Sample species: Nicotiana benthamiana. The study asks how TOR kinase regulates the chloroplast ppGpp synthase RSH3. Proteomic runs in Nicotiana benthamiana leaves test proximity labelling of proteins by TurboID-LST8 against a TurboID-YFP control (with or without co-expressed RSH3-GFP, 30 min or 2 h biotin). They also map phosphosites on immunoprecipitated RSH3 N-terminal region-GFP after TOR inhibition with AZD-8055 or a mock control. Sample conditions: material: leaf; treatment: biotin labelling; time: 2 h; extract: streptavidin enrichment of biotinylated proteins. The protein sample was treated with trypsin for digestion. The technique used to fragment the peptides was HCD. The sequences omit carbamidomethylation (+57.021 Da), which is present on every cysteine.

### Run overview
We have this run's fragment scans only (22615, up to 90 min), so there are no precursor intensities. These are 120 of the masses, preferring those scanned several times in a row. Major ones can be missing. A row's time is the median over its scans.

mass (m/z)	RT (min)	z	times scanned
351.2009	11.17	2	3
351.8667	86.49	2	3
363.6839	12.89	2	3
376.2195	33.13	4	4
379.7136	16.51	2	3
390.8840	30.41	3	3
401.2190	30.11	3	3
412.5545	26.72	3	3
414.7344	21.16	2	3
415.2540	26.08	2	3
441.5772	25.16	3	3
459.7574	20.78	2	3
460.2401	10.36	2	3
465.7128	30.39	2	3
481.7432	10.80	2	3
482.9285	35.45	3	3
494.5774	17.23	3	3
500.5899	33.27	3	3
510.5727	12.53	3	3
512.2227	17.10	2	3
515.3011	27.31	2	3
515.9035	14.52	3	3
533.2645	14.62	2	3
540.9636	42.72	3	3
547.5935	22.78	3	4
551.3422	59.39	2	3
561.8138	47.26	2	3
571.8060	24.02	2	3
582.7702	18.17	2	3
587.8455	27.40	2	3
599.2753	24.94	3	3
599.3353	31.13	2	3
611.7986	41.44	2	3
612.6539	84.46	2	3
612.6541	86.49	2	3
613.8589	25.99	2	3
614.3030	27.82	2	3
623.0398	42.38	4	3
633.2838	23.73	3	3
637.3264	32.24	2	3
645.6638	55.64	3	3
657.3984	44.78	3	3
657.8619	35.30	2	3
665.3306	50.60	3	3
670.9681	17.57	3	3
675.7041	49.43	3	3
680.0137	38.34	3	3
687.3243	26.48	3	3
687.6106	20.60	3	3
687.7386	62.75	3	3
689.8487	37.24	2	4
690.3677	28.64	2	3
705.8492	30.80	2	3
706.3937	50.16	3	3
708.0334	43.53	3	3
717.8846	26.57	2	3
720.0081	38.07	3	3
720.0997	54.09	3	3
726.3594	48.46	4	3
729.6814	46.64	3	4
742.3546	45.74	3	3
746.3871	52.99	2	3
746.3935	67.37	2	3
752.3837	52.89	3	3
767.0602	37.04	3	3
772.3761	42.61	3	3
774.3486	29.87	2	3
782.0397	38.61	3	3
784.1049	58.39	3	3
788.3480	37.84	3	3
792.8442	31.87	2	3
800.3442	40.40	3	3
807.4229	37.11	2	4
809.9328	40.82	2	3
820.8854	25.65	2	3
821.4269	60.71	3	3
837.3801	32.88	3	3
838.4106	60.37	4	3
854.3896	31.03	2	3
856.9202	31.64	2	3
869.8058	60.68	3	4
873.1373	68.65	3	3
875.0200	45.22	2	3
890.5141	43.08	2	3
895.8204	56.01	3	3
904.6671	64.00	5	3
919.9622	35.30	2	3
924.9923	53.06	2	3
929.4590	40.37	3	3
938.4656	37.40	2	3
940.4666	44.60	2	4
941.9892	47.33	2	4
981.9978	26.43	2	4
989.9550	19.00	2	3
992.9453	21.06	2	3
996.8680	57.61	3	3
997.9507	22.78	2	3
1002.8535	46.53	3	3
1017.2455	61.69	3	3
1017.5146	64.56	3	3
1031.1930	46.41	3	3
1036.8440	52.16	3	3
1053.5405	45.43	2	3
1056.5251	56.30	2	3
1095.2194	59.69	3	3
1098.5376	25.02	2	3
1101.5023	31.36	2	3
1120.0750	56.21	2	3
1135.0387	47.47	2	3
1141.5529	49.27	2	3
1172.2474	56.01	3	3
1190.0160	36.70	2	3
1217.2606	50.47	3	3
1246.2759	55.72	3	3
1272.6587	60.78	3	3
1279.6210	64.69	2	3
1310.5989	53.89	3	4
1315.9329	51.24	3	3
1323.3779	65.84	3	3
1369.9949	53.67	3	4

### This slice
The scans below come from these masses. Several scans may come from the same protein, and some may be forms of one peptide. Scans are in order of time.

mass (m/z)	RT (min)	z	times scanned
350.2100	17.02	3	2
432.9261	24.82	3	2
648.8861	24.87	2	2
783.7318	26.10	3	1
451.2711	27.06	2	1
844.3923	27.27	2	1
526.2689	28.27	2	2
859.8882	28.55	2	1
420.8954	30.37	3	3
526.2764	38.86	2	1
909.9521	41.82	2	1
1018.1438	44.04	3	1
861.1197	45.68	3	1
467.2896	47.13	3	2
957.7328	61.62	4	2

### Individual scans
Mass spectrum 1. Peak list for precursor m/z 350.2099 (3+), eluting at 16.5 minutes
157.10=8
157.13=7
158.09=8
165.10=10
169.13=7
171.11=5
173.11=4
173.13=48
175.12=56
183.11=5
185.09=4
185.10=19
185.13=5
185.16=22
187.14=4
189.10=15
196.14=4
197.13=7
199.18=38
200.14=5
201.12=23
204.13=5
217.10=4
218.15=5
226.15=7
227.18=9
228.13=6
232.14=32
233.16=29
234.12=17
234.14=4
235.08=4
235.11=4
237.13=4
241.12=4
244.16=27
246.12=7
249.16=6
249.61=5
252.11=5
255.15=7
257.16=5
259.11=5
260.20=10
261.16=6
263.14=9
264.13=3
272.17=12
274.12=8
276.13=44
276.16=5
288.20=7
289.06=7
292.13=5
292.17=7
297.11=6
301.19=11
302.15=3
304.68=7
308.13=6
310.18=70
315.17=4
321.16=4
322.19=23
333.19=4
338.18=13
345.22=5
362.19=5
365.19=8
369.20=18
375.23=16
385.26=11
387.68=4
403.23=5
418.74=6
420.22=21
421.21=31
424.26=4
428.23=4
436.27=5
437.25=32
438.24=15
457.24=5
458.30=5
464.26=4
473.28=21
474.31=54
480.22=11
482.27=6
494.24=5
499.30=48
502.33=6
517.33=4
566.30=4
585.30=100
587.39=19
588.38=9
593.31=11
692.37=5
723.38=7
Match: IVIDHGAVPK (probable)
Source protein: a variant or close relative of Importin subunit alpha (A1YUL9, Nicotiana benthamiana)
Annotated peaks:
185.16: a2
226.15: y2-H2O
244.16: y2
304.68: y6++
362.19: y7++
403.23: b8++
418.74: y8++
723.38: y7

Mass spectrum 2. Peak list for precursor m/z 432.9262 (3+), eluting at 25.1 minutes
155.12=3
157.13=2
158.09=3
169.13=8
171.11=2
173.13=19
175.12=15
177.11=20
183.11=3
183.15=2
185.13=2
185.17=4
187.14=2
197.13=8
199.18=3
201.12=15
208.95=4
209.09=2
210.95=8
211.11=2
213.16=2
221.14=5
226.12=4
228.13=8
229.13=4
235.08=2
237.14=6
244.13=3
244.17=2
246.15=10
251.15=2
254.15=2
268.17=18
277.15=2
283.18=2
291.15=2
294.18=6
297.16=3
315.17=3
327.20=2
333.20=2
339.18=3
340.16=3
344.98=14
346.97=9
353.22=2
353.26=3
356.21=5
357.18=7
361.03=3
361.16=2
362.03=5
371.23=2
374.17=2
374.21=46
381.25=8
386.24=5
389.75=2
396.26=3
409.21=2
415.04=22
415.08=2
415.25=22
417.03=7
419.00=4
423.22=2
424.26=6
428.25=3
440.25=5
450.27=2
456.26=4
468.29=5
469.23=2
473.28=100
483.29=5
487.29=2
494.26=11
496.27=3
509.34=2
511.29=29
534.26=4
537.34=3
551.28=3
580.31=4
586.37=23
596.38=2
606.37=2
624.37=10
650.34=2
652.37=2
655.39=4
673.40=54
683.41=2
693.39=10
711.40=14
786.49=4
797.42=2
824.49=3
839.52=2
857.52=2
Match: DKPVALSIVQAR (secure)
Source protein: Photosystem I P700 chlorophyll a apoprotein A2 (psaB, Q3C1H9, Nicotiana sylvestris)
Annotated peaks:
157.13: int(AL-CO)
158.09: y1-NH3
169.13: int(PV-CO)
171.11: int(VA)
173.13: int(LS-CO)
175.12: y1
183.11: int(LS-H2O)
185.13: int(AL)
185.17: int(IV-CO)
197.13: int(PV)
201.12: int(LS)
213.16: int(IV)
226.12: b2-H2O
228.13: int(VQ)
229.13: y2-NH3
237.14: y4++
244.13: b2
246.15: y2
268.17: int(PVA)
356.21: b7++
357.18: y3-NH3
371.23: int(VALS)
374.21: y3
381.25: int(PVAL)
396.26: int(KPVA)
423.22: b4-NH3
428.25: int(SIVQ)
440.25: b4
456.26: y4-NH3
468.29: int(PVALS)
473.28: y4
483.29: a5
494.26: b5-NH3
511.29: b5
586.37: y5
596.38: a6
606.37: b6-H2O
624.37: b6
655.39: y6-H2O
673.40: y6
683.41: a7
693.39: b7-H2O
711.40: b7
786.49: y7
824.49: b8
839.52: y8-H2O
857.52: y8

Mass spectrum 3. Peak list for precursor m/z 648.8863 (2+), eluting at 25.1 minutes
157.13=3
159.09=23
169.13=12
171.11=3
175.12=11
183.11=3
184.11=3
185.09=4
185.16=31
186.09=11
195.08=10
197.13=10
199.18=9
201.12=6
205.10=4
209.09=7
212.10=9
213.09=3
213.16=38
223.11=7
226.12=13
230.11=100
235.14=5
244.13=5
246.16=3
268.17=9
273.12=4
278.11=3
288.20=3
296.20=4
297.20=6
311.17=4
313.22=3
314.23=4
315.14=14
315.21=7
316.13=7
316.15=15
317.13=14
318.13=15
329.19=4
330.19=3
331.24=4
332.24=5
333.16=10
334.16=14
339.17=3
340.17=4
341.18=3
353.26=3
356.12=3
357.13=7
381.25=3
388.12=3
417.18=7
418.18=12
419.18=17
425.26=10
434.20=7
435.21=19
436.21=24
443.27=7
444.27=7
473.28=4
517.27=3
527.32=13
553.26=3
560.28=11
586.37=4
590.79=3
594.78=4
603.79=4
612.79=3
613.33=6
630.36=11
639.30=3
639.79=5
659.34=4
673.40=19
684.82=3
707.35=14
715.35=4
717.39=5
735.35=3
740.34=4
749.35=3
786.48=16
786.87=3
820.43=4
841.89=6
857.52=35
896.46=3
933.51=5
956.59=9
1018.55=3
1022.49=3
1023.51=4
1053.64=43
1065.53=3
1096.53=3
The same neutral mass as scan 2, at another charge and at about the same time. Shared peaks include that scan's b2, y1, y2, y4, y5, y6, y7 and y8.
Match: DKPVALSIVQAR (secure)
Source protein: Photosystem I P700 chlorophyll a apoprotein A2 (psaB, Q3C1H9, Nicotiana sylvestris)
Annotated peaks:
175.12: y1
226.12: b2-H2O
244.13: b2
246.16: y2
341.18: b3
473.28: y4
527.32: y10++
586.37: y5
673.40: y6
786.48: y7
857.52: y8
956.59: y9
1053.64: y10

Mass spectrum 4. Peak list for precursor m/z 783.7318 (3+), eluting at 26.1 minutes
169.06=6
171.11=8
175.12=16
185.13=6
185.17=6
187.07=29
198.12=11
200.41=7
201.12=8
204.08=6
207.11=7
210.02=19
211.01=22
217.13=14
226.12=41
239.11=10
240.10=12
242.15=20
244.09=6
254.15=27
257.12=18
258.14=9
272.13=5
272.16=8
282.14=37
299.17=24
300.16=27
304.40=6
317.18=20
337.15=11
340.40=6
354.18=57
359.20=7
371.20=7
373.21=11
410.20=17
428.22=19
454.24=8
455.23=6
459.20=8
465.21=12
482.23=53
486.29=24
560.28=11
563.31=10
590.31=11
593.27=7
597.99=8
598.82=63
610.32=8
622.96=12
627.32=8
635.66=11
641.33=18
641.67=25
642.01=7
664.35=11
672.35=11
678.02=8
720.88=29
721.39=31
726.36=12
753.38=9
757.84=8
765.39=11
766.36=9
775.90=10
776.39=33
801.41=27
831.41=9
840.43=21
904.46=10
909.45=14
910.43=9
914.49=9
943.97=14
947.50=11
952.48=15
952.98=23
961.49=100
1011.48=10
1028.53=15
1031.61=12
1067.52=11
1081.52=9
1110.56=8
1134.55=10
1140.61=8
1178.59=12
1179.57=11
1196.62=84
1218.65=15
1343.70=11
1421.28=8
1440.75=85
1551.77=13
Match: EGLQPQQQPFPANLHTSTVEK (secure)
Source protein: Importin subunit alpha (A1YUL9, Nicotiana benthamiana)
Annotated peaks:
169.06: b2-H2O
171.11: int(GL)
187.07: b2
198.12: int(QP-CO)
201.12: int(TV)
226.12: int(QP)
239.11: int(HT)
242.15: int(LQ)
257.12: int(QQ)
258.14: y2-H2O
272.16: a3
282.14: b3-H2O
299.17: int(GLQ)
300.16: b3
354.18: int(QPQ)
410.20: b4-H2O
428.22: b4
482.23: int(QPQQ)
563.31: y5
590.31: y11-NH3++
598.82: y11++
664.35: y6
672.35: y12++
720.88: y13++
721.39: y13++ M+1
726.36: int(PQQQPF)
775.90: y14-H2O++
776.39: y14-NH3++
801.41: y7
840.43: y15-NH3++
904.46: y16-NH3++
909.45: b8
914.49: y8
952.48: y17-H2O++
952.98: y17-NH3++
961.49: y17++
1028.53: y9
1196.62: y11
1343.70: y12
1440.75: y13
1551.77: y14-NH3

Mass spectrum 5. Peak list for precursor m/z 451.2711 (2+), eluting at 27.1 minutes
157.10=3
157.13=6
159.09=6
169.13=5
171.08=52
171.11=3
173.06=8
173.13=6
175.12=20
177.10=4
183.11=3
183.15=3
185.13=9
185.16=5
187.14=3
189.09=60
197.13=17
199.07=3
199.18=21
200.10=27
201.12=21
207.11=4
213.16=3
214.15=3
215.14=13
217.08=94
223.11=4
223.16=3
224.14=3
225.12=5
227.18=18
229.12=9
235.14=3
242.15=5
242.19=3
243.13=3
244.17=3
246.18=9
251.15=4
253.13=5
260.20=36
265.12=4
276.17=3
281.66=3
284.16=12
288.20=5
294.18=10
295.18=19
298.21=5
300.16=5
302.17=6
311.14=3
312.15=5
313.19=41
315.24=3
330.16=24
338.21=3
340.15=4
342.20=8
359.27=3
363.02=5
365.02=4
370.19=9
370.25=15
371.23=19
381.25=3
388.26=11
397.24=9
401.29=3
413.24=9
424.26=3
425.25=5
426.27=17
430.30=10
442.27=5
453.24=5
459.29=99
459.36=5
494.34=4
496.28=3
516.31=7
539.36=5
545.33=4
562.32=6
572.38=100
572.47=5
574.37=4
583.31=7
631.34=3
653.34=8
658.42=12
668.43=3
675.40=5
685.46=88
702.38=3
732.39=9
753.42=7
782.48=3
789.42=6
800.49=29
Match: TDLLAQLK (probable)
Source protein: 60S ribosomal protein L35-like isoform X1 (LOC104238137, A0A1U7XUX8, Nicotiana sylvestris)
Annotated peaks:
157.13: int(LA-CO)
185.13: int(LA)
189.09: a2
199.07: b2-H2O
199.18: int(LL-CO)
200.10: int(AQ)
201.12: int(DL-CO)
214.15: int(QL-CO)
217.08: b2
227.18: int(LL)
229.12: int(DL)
242.15: int(QL)
242.19: y2-H2O
260.20: y2
298.21: int(LLA)
302.17: a3
312.15: b3-H2O
313.19: int(LAQ)
330.16: b3
342.20: int(DLL)
370.25: y3-H2O
371.23: y3-NH3
388.26: y3
413.24: int(DLLA)
426.27: int(LLAQ)
442.27: parent-H2O++
459.29: y4
496.28: b5-H2O
572.38: y5
668.43: y6-NH3
685.46: y6
782.48: y7-H2O
800.49: y7

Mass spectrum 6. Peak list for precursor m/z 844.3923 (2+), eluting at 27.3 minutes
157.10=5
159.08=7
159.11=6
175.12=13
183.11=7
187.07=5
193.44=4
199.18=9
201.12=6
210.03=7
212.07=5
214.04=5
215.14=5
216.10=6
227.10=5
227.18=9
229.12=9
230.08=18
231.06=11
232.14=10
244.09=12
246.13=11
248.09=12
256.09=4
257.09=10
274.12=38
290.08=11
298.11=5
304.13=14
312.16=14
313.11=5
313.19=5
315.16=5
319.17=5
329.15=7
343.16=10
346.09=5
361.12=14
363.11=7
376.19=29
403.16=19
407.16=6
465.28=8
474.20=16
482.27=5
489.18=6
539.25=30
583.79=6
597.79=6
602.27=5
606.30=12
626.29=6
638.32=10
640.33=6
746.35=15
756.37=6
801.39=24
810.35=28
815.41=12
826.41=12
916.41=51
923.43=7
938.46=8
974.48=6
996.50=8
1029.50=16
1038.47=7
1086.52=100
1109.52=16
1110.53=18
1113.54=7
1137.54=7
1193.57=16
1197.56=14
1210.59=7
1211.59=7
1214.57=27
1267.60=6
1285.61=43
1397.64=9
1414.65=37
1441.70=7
Match: LCEAQGIDYVYGSGR (secure)
Source protein: Probable rhamnose biosynthetic enzyme 1 (LOC104217794, A0A1U7VN86, Nicotiana sylvestris)
Annotated peaks:
175.12: y1
201.12: int(ID-CO)
229.12: int(ID)
232.14: y2
246.13: a2
274.12: b2
290.08: int(CE)
319.17: y3
361.12: int(CEA)
376.19: y4
403.16: b3
474.20: b4
489.18: int(CEAQ)
539.25: y5
638.32: y6
801.39: y7
916.41: y8
1029.50: y9
1086.52: y10
1197.56: y11-NH3
1214.57: y11
1267.60: y12-H2O
1285.61: y12
1397.64: y13-NH3
1414.65: y13

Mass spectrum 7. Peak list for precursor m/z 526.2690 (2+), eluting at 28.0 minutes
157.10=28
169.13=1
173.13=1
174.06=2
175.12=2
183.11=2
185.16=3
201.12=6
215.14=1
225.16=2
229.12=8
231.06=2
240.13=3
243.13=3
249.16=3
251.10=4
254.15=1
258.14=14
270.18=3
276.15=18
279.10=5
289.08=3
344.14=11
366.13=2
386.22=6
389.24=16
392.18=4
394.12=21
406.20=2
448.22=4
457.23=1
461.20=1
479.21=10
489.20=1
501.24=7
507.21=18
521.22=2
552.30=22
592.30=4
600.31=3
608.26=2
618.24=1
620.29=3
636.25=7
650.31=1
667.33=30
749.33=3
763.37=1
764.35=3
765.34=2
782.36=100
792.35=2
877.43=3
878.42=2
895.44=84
Match: GVIDDYLEK (secure)
Source protein: Photosystem I reaction center subunit N, chloroplastic (LOC104222818, A0A1U7W5F6, Nicotiana sylvestris)
Annotated peaks:
157.10: b2
201.12: int(ID-CO)
215.14: int(LE-CO)
229.12: int(ID)
231.06: int(DD)
243.13: int(LE)
251.10: int(DY-CO)
258.14: y2-H2O
270.18: b3
276.15: y2
279.10: int(DY)
344.14: int(IDD)
389.24: y3
392.18: int(DYL)
394.12: int(DDY)
406.20: int(YLE)
448.22: y7++
507.21: int(IDDY)
521.22: int(DYLE)
552.30: y4
667.33: y5
764.35: y6-H2O
782.36: y6
877.43: y7-H2O
878.42: y7-NH3
895.44: y7

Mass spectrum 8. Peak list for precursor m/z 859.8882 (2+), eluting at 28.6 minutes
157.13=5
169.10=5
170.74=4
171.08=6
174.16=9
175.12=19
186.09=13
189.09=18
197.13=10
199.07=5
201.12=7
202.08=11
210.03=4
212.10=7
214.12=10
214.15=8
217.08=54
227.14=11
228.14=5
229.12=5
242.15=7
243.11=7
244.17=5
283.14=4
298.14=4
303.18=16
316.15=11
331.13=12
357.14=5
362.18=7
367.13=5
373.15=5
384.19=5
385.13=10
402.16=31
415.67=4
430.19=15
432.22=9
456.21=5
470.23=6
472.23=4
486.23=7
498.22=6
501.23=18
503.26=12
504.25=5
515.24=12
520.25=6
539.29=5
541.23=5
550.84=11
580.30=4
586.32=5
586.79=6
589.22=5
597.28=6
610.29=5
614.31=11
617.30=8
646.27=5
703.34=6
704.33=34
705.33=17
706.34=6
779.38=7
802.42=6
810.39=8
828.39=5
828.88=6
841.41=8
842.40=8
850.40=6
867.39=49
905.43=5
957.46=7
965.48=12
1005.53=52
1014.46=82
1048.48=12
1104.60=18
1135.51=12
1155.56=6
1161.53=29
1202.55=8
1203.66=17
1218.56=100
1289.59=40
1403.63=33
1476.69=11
Match: SEVNAGFFYSNAEQR (secure)
Source protein: T-complex protein 1 subunit zeta-like isoform X1 (LOC104238847, A0A1U7XPS8, Nicotiana sylvestris)
Annotated peaks:
175.12: y1
186.09: int(NA)
189.09: a2
199.07: b2-H2O
201.12: int(EV-CO)
214.12: int(VN)
217.08: b2
229.12: int(EV)
243.11: int(NAG)
298.14: b3-H2O
303.18: y2
316.15: b3
430.19: b4
432.22: y3
486.23: y4-NH3
501.23: b5
503.26: y4
541.23: b6-NH3
617.30: y5
704.33: y6
705.33: b7
867.39: y7
1014.46: y8
1161.53: y9
1218.56: y10
1289.59: y11
1403.63: y12
Looks chimeric with: SNEAIVVPTQVNYVGK, 2+, precursor 859.46. Ions: b2 202.08, b3 331.13, b4 402.16, b5 515.24, b6 614.31, y9 1005.53, y10 1104.60

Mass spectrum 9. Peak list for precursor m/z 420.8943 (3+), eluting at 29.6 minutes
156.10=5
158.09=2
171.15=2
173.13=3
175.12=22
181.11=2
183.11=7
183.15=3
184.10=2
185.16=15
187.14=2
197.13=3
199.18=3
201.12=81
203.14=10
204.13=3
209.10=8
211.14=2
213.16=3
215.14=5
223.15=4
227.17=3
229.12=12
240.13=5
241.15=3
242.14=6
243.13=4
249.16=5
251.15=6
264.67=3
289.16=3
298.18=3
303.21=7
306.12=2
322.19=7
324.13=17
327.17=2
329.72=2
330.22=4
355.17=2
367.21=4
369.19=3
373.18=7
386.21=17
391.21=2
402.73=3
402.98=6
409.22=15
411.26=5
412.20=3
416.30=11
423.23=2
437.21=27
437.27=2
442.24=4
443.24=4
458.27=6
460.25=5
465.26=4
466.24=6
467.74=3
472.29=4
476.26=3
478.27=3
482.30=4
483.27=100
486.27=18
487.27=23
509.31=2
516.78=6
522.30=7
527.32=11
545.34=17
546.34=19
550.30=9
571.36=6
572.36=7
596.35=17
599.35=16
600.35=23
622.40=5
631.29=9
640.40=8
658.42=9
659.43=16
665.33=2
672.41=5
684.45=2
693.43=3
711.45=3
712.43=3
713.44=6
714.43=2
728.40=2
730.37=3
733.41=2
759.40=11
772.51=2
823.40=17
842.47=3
Match: DLLDAHIPPGGR (secure)
Source protein: Photosystem I P700 chlorophyll a apoprotein A2 (psaB, Q3C1H9, Nicotiana sylvestris)
Annotated peaks:
158.09: y1-NH3
175.12: y1
201.12: a2
229.12: b2
242.14: y5++
289.16: y3
322.19: int(AHI)
324.13: int(DAH)
367.21: y7++
369.19: y4-NH3
386.21: y4
402.73: y8++
437.21: int(LDAH)
466.24: y5-NH3
483.27: y5
516.78: y10++
596.35: y6
665.33: b6
733.41: y7

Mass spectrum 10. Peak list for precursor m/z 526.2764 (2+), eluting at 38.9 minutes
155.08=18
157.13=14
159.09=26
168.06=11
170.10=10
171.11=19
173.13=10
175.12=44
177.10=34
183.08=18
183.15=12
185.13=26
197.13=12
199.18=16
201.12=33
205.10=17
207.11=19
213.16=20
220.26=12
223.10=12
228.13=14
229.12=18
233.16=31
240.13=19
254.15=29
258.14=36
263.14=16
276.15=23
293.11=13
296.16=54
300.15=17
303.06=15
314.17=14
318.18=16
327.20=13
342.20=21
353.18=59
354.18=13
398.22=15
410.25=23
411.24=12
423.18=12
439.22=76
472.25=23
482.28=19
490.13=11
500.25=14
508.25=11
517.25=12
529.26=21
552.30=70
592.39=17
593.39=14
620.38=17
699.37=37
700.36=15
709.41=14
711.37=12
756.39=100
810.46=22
Match: [Gln->pyro-Glu]-QALGFIYEK (secure)
Source protein: Large ribosomal subunit protein bL17c (RPL17, O80363, Nicotiana tabacum)
Annotated peaks:
155.08: a2
183.08: b2
258.14: y2-H2O
276.15: y2
296.16: b3
318.18: int(LGF)
353.18: b4
439.22: y3
472.25: a5
500.25: b5
552.30: y4
699.37: y5
756.39: y6

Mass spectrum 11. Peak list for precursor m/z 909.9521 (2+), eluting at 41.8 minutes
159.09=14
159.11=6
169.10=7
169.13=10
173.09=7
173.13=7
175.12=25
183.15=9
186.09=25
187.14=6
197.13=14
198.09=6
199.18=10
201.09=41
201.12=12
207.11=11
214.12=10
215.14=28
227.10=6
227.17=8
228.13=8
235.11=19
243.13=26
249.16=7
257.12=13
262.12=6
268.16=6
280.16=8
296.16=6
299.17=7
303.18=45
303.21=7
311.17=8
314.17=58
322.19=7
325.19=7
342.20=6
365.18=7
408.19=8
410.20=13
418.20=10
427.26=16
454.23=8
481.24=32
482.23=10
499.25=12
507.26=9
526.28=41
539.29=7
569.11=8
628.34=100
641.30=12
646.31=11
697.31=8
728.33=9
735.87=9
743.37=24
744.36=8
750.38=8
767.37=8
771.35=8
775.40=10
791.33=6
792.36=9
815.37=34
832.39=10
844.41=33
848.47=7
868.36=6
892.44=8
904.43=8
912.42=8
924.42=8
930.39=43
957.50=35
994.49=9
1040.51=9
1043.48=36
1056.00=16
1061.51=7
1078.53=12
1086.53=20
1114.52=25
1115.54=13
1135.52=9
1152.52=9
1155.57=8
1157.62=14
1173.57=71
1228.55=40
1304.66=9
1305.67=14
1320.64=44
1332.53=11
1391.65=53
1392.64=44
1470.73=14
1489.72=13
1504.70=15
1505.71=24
Match: ELANAFSELTDPLDQR (probable)
Source protein: Lysine--tRNA ligase (LOC107800449, A0A1S4ARI0, Nicotiana tabacum)
Annotated peaks:
175.12: y1
215.14: a2
243.13: b2
257.12: int(ANA)
296.16: b3-H2O
299.17: int(LAN)
303.18: y2
314.17: b3
410.20: b4-H2O
418.20: y3
454.23: int(PLDQ)
481.24: b5-H2O
482.23: b5-NH3
499.25: b5
628.34: y5
646.31: b6
743.37: y6
744.36: y13-H2O++
844.41: y7
957.50: y8
1086.53: y9
1155.57: y10-H2O
1173.57: y10
1320.64: y11
1505.71: y13

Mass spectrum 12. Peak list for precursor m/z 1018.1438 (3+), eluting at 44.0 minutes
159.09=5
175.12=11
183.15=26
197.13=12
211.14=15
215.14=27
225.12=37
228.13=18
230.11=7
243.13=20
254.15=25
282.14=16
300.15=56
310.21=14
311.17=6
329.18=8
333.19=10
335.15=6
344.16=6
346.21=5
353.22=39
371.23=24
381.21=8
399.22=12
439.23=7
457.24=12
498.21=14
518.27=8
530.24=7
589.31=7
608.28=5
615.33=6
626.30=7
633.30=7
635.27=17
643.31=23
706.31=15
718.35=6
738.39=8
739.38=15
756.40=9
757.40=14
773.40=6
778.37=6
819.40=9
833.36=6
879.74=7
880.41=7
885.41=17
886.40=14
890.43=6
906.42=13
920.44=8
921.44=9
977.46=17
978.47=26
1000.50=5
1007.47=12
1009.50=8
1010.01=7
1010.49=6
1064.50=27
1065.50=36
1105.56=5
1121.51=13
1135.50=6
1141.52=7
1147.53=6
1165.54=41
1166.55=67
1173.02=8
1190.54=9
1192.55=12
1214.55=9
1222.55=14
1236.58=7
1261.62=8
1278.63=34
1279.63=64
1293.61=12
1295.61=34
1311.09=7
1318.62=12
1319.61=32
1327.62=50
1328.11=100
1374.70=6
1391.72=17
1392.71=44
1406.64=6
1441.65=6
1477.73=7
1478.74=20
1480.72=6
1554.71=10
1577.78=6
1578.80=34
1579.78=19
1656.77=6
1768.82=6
Match: ELGVPIEMHDYLTGGFTANTSLAHYCR (favoured)
Annotated peaks:
175.12: y1
215.14: a2
225.12: b2-H2O
243.13: b2
254.15: int(GVP)
282.14: b3-H2O
300.15: b3
310.21: int(VPI)
329.18: int(LTGG)
335.15: y2
371.23: a4
381.21: b4-H2O
399.22: b4
498.21: y3
608.28: int(PIEMH)
635.27: y4
706.31: y5
738.39: b7
778.37: b14++
819.40: y6
880.41: b16++
906.42: y7
1007.47: y8
1065.50: b20-NH3++
1121.51: b10
1165.54: b22-NH3++
1192.55: y10
1222.55: y21++
1293.61: y11
1318.62: y23-H2O++
1327.62: y23++
1328.11: y23++ M+1
1480.72: b13-H2O
1554.71: y14
1768.82: y16

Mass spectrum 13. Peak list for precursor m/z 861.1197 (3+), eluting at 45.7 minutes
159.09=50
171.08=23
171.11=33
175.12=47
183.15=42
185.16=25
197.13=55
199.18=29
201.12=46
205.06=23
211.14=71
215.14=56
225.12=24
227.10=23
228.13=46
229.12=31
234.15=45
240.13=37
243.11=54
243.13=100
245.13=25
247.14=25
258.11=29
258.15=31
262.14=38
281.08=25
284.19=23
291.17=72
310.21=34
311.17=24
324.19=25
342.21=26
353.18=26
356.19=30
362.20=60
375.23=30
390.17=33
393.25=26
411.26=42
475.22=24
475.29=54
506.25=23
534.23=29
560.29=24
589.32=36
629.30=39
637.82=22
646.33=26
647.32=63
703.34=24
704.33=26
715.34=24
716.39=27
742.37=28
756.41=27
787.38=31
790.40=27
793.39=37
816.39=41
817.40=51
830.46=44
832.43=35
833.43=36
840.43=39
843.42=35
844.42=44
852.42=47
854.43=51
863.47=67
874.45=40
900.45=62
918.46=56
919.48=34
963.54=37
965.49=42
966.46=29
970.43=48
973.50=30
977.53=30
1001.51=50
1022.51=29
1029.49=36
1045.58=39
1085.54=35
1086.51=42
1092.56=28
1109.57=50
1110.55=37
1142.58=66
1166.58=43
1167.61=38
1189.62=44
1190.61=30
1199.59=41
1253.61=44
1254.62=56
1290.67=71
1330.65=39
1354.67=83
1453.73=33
Match: GTVM[Oxidation]ELGITPIVTSGMVM[Dioxidation]QLLAGSK (favoured); GTVM[Oxidation]ELGITPIVTSGM[Dioxidation]VMQLLAGSK (outside chance)
Source protein: Protein transport protein Sec61 subunit alpha (LOC104247866, A0A1U7YJZ0, Nicotiana sylvestris)
Annotated peaks (top candidate):
234.15: y2
240.13: b3-H2O
258.15: b3
291.17: y3
310.21: int(PIV)
362.20: y4
390.17: int(M[Oxidation]EL)
411.26: int(TPIV)
475.29: y5
534.23: b5
629.30: b6-H2O
647.32: b6
704.33: b7
817.40: b8
832.43: y16++
874.45: y17-NH3++
900.45: b9-H2O
918.46: b9
1092.56: y10-NH3
1109.57: y10
1166.58: y11
1253.61: y12
1254.62: y12 M+1
1354.67: y13
1453.73: y14

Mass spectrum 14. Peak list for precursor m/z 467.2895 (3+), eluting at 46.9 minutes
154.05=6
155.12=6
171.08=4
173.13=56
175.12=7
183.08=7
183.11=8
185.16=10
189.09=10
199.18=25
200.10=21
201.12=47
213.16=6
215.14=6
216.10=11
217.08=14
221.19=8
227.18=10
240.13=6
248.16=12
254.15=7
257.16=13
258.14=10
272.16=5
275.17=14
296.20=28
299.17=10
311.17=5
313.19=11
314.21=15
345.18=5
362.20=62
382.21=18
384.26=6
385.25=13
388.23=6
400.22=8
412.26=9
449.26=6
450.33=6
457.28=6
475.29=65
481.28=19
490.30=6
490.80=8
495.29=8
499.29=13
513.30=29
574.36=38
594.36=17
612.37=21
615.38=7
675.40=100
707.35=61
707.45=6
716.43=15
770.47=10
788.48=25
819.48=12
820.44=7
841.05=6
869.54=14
Match: LSIAQVLTVISQK (secure)
Source protein: 60S ribosomal protein L35-like isoform X1 (LOC104238137, A0A1U7XUX8, Nicotiana sylvestris)
Annotated peaks:
173.13: a2
183.11: b2-H2O
185.16: int(VL-CO)
200.10: int(AQ)
201.12: b2
213.16: int(VL)
215.14: int(LT)
216.10: int(SQ)
254.15: int(SIA-H2O)
258.14: y2-NH3
272.16: int(SIA)
275.17: y2
296.20: b3-H2O
299.17: int(AQV)
313.19: int(IAQ)
314.21: b3
345.18: y3-NH3
362.20: y3
385.25: b4
400.22: int(SIAQ)
412.26: int(IAQV)
457.28: y4-H2O
475.29: y4
495.29: b5-H2O
513.30: b5
574.36: y5
594.36: b6-H2O
612.37: b6
675.40: y6
770.47: y7-H2O
788.48: y7
869.54: y8-H2O

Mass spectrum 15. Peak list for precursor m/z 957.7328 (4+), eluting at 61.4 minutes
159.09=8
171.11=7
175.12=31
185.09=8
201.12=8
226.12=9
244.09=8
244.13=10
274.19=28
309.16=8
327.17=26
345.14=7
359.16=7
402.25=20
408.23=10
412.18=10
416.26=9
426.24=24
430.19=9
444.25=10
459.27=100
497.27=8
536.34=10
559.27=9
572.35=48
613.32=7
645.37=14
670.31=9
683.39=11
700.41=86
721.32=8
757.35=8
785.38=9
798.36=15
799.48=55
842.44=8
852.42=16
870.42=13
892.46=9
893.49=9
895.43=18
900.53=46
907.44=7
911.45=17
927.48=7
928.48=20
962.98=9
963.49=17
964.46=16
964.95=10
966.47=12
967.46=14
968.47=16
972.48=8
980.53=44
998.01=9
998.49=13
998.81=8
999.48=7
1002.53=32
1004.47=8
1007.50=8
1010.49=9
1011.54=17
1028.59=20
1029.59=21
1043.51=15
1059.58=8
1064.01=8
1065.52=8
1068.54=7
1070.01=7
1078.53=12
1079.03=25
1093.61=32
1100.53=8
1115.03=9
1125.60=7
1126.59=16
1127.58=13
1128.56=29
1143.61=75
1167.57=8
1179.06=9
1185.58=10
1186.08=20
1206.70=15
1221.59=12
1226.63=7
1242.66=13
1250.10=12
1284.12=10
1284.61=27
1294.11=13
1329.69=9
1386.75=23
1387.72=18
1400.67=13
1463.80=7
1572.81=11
Match: unassigned

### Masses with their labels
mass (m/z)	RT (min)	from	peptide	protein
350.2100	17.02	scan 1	IVIDHGAVPK	a variant or close relative of Importin subunit alpha (A1YUL9)
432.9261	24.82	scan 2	DKPVALSIVQAR	psaB
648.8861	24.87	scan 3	DKPVALSIVQAR	psaB
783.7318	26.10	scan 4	EGLQPQQQPFPANLHTSTVEK	Importin subunit alpha (A1YUL9)
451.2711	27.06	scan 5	TDLLAQLK	60S ribosomal protein L35-like isoform X1 (A0A1U7XUX8)
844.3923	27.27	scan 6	LCEAQGIDYVYGSGR	Probable rhamnose biosynthetic enzyme 1 (A0A1U7VN86)
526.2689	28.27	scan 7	GVIDDYLEK	Photosystem I reaction center subunit N, chloroplastic (A0A1U7W5F6)
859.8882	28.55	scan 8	SEVNAGFFYSNAEQR	T-complex protein 1 subunit zeta-like isoform X1 (A0A1U7XPS8)
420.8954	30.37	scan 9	DLLDAHIPPGGR	psaB
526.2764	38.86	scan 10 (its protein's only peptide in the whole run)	[Gln->pyro-Glu]-QALGFIYEK	RPL17 (rests on one peptide)
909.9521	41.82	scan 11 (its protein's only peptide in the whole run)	ELANAFSELTDPLDQR	Lysine--tRNA ligase (A0A1S4ARI0) (rests on one peptide)
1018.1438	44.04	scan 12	ELGVPIEMHDYLTGGFTANTSLAHYCR (uncertain)	-
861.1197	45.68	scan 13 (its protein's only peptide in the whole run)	GTVM[Oxidation]ELGITPIVTSGMVM[Dioxidation]QLLAGSK (site uncertain)	Protein transport protein Sec61 subunit alpha (A0A1U7YJZ0) (rests on one peptide)
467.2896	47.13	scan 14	LSIAQVLTVISQK	60S ribosomal protein L35-like isoform X1 (A0A1U7XUX8)
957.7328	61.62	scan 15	unlabelled	-

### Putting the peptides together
- Scans 1 and 4: 2 peptides of Importin subunit alpha (A1YUL9, Nicotiana benthamiana) or of its close relatives.
- Scans 2, 3 and 9: 2 peptides of Photosystem I P700 chlorophyll a apoprotein A2 (psaB, Q3C1H9, Nicotiana sylvestris). These scans cover residues 303-314 and 695-706 of its 734 residues.
- Scans 5 and 14: 2 peptides of 60S ribosomal protein L35-like isoform X1 (LOC104238137, A0A1U7XUX8, Nicotiana sylvestris). These scans cover residues 15-22 and 52-64 of its 146 residues.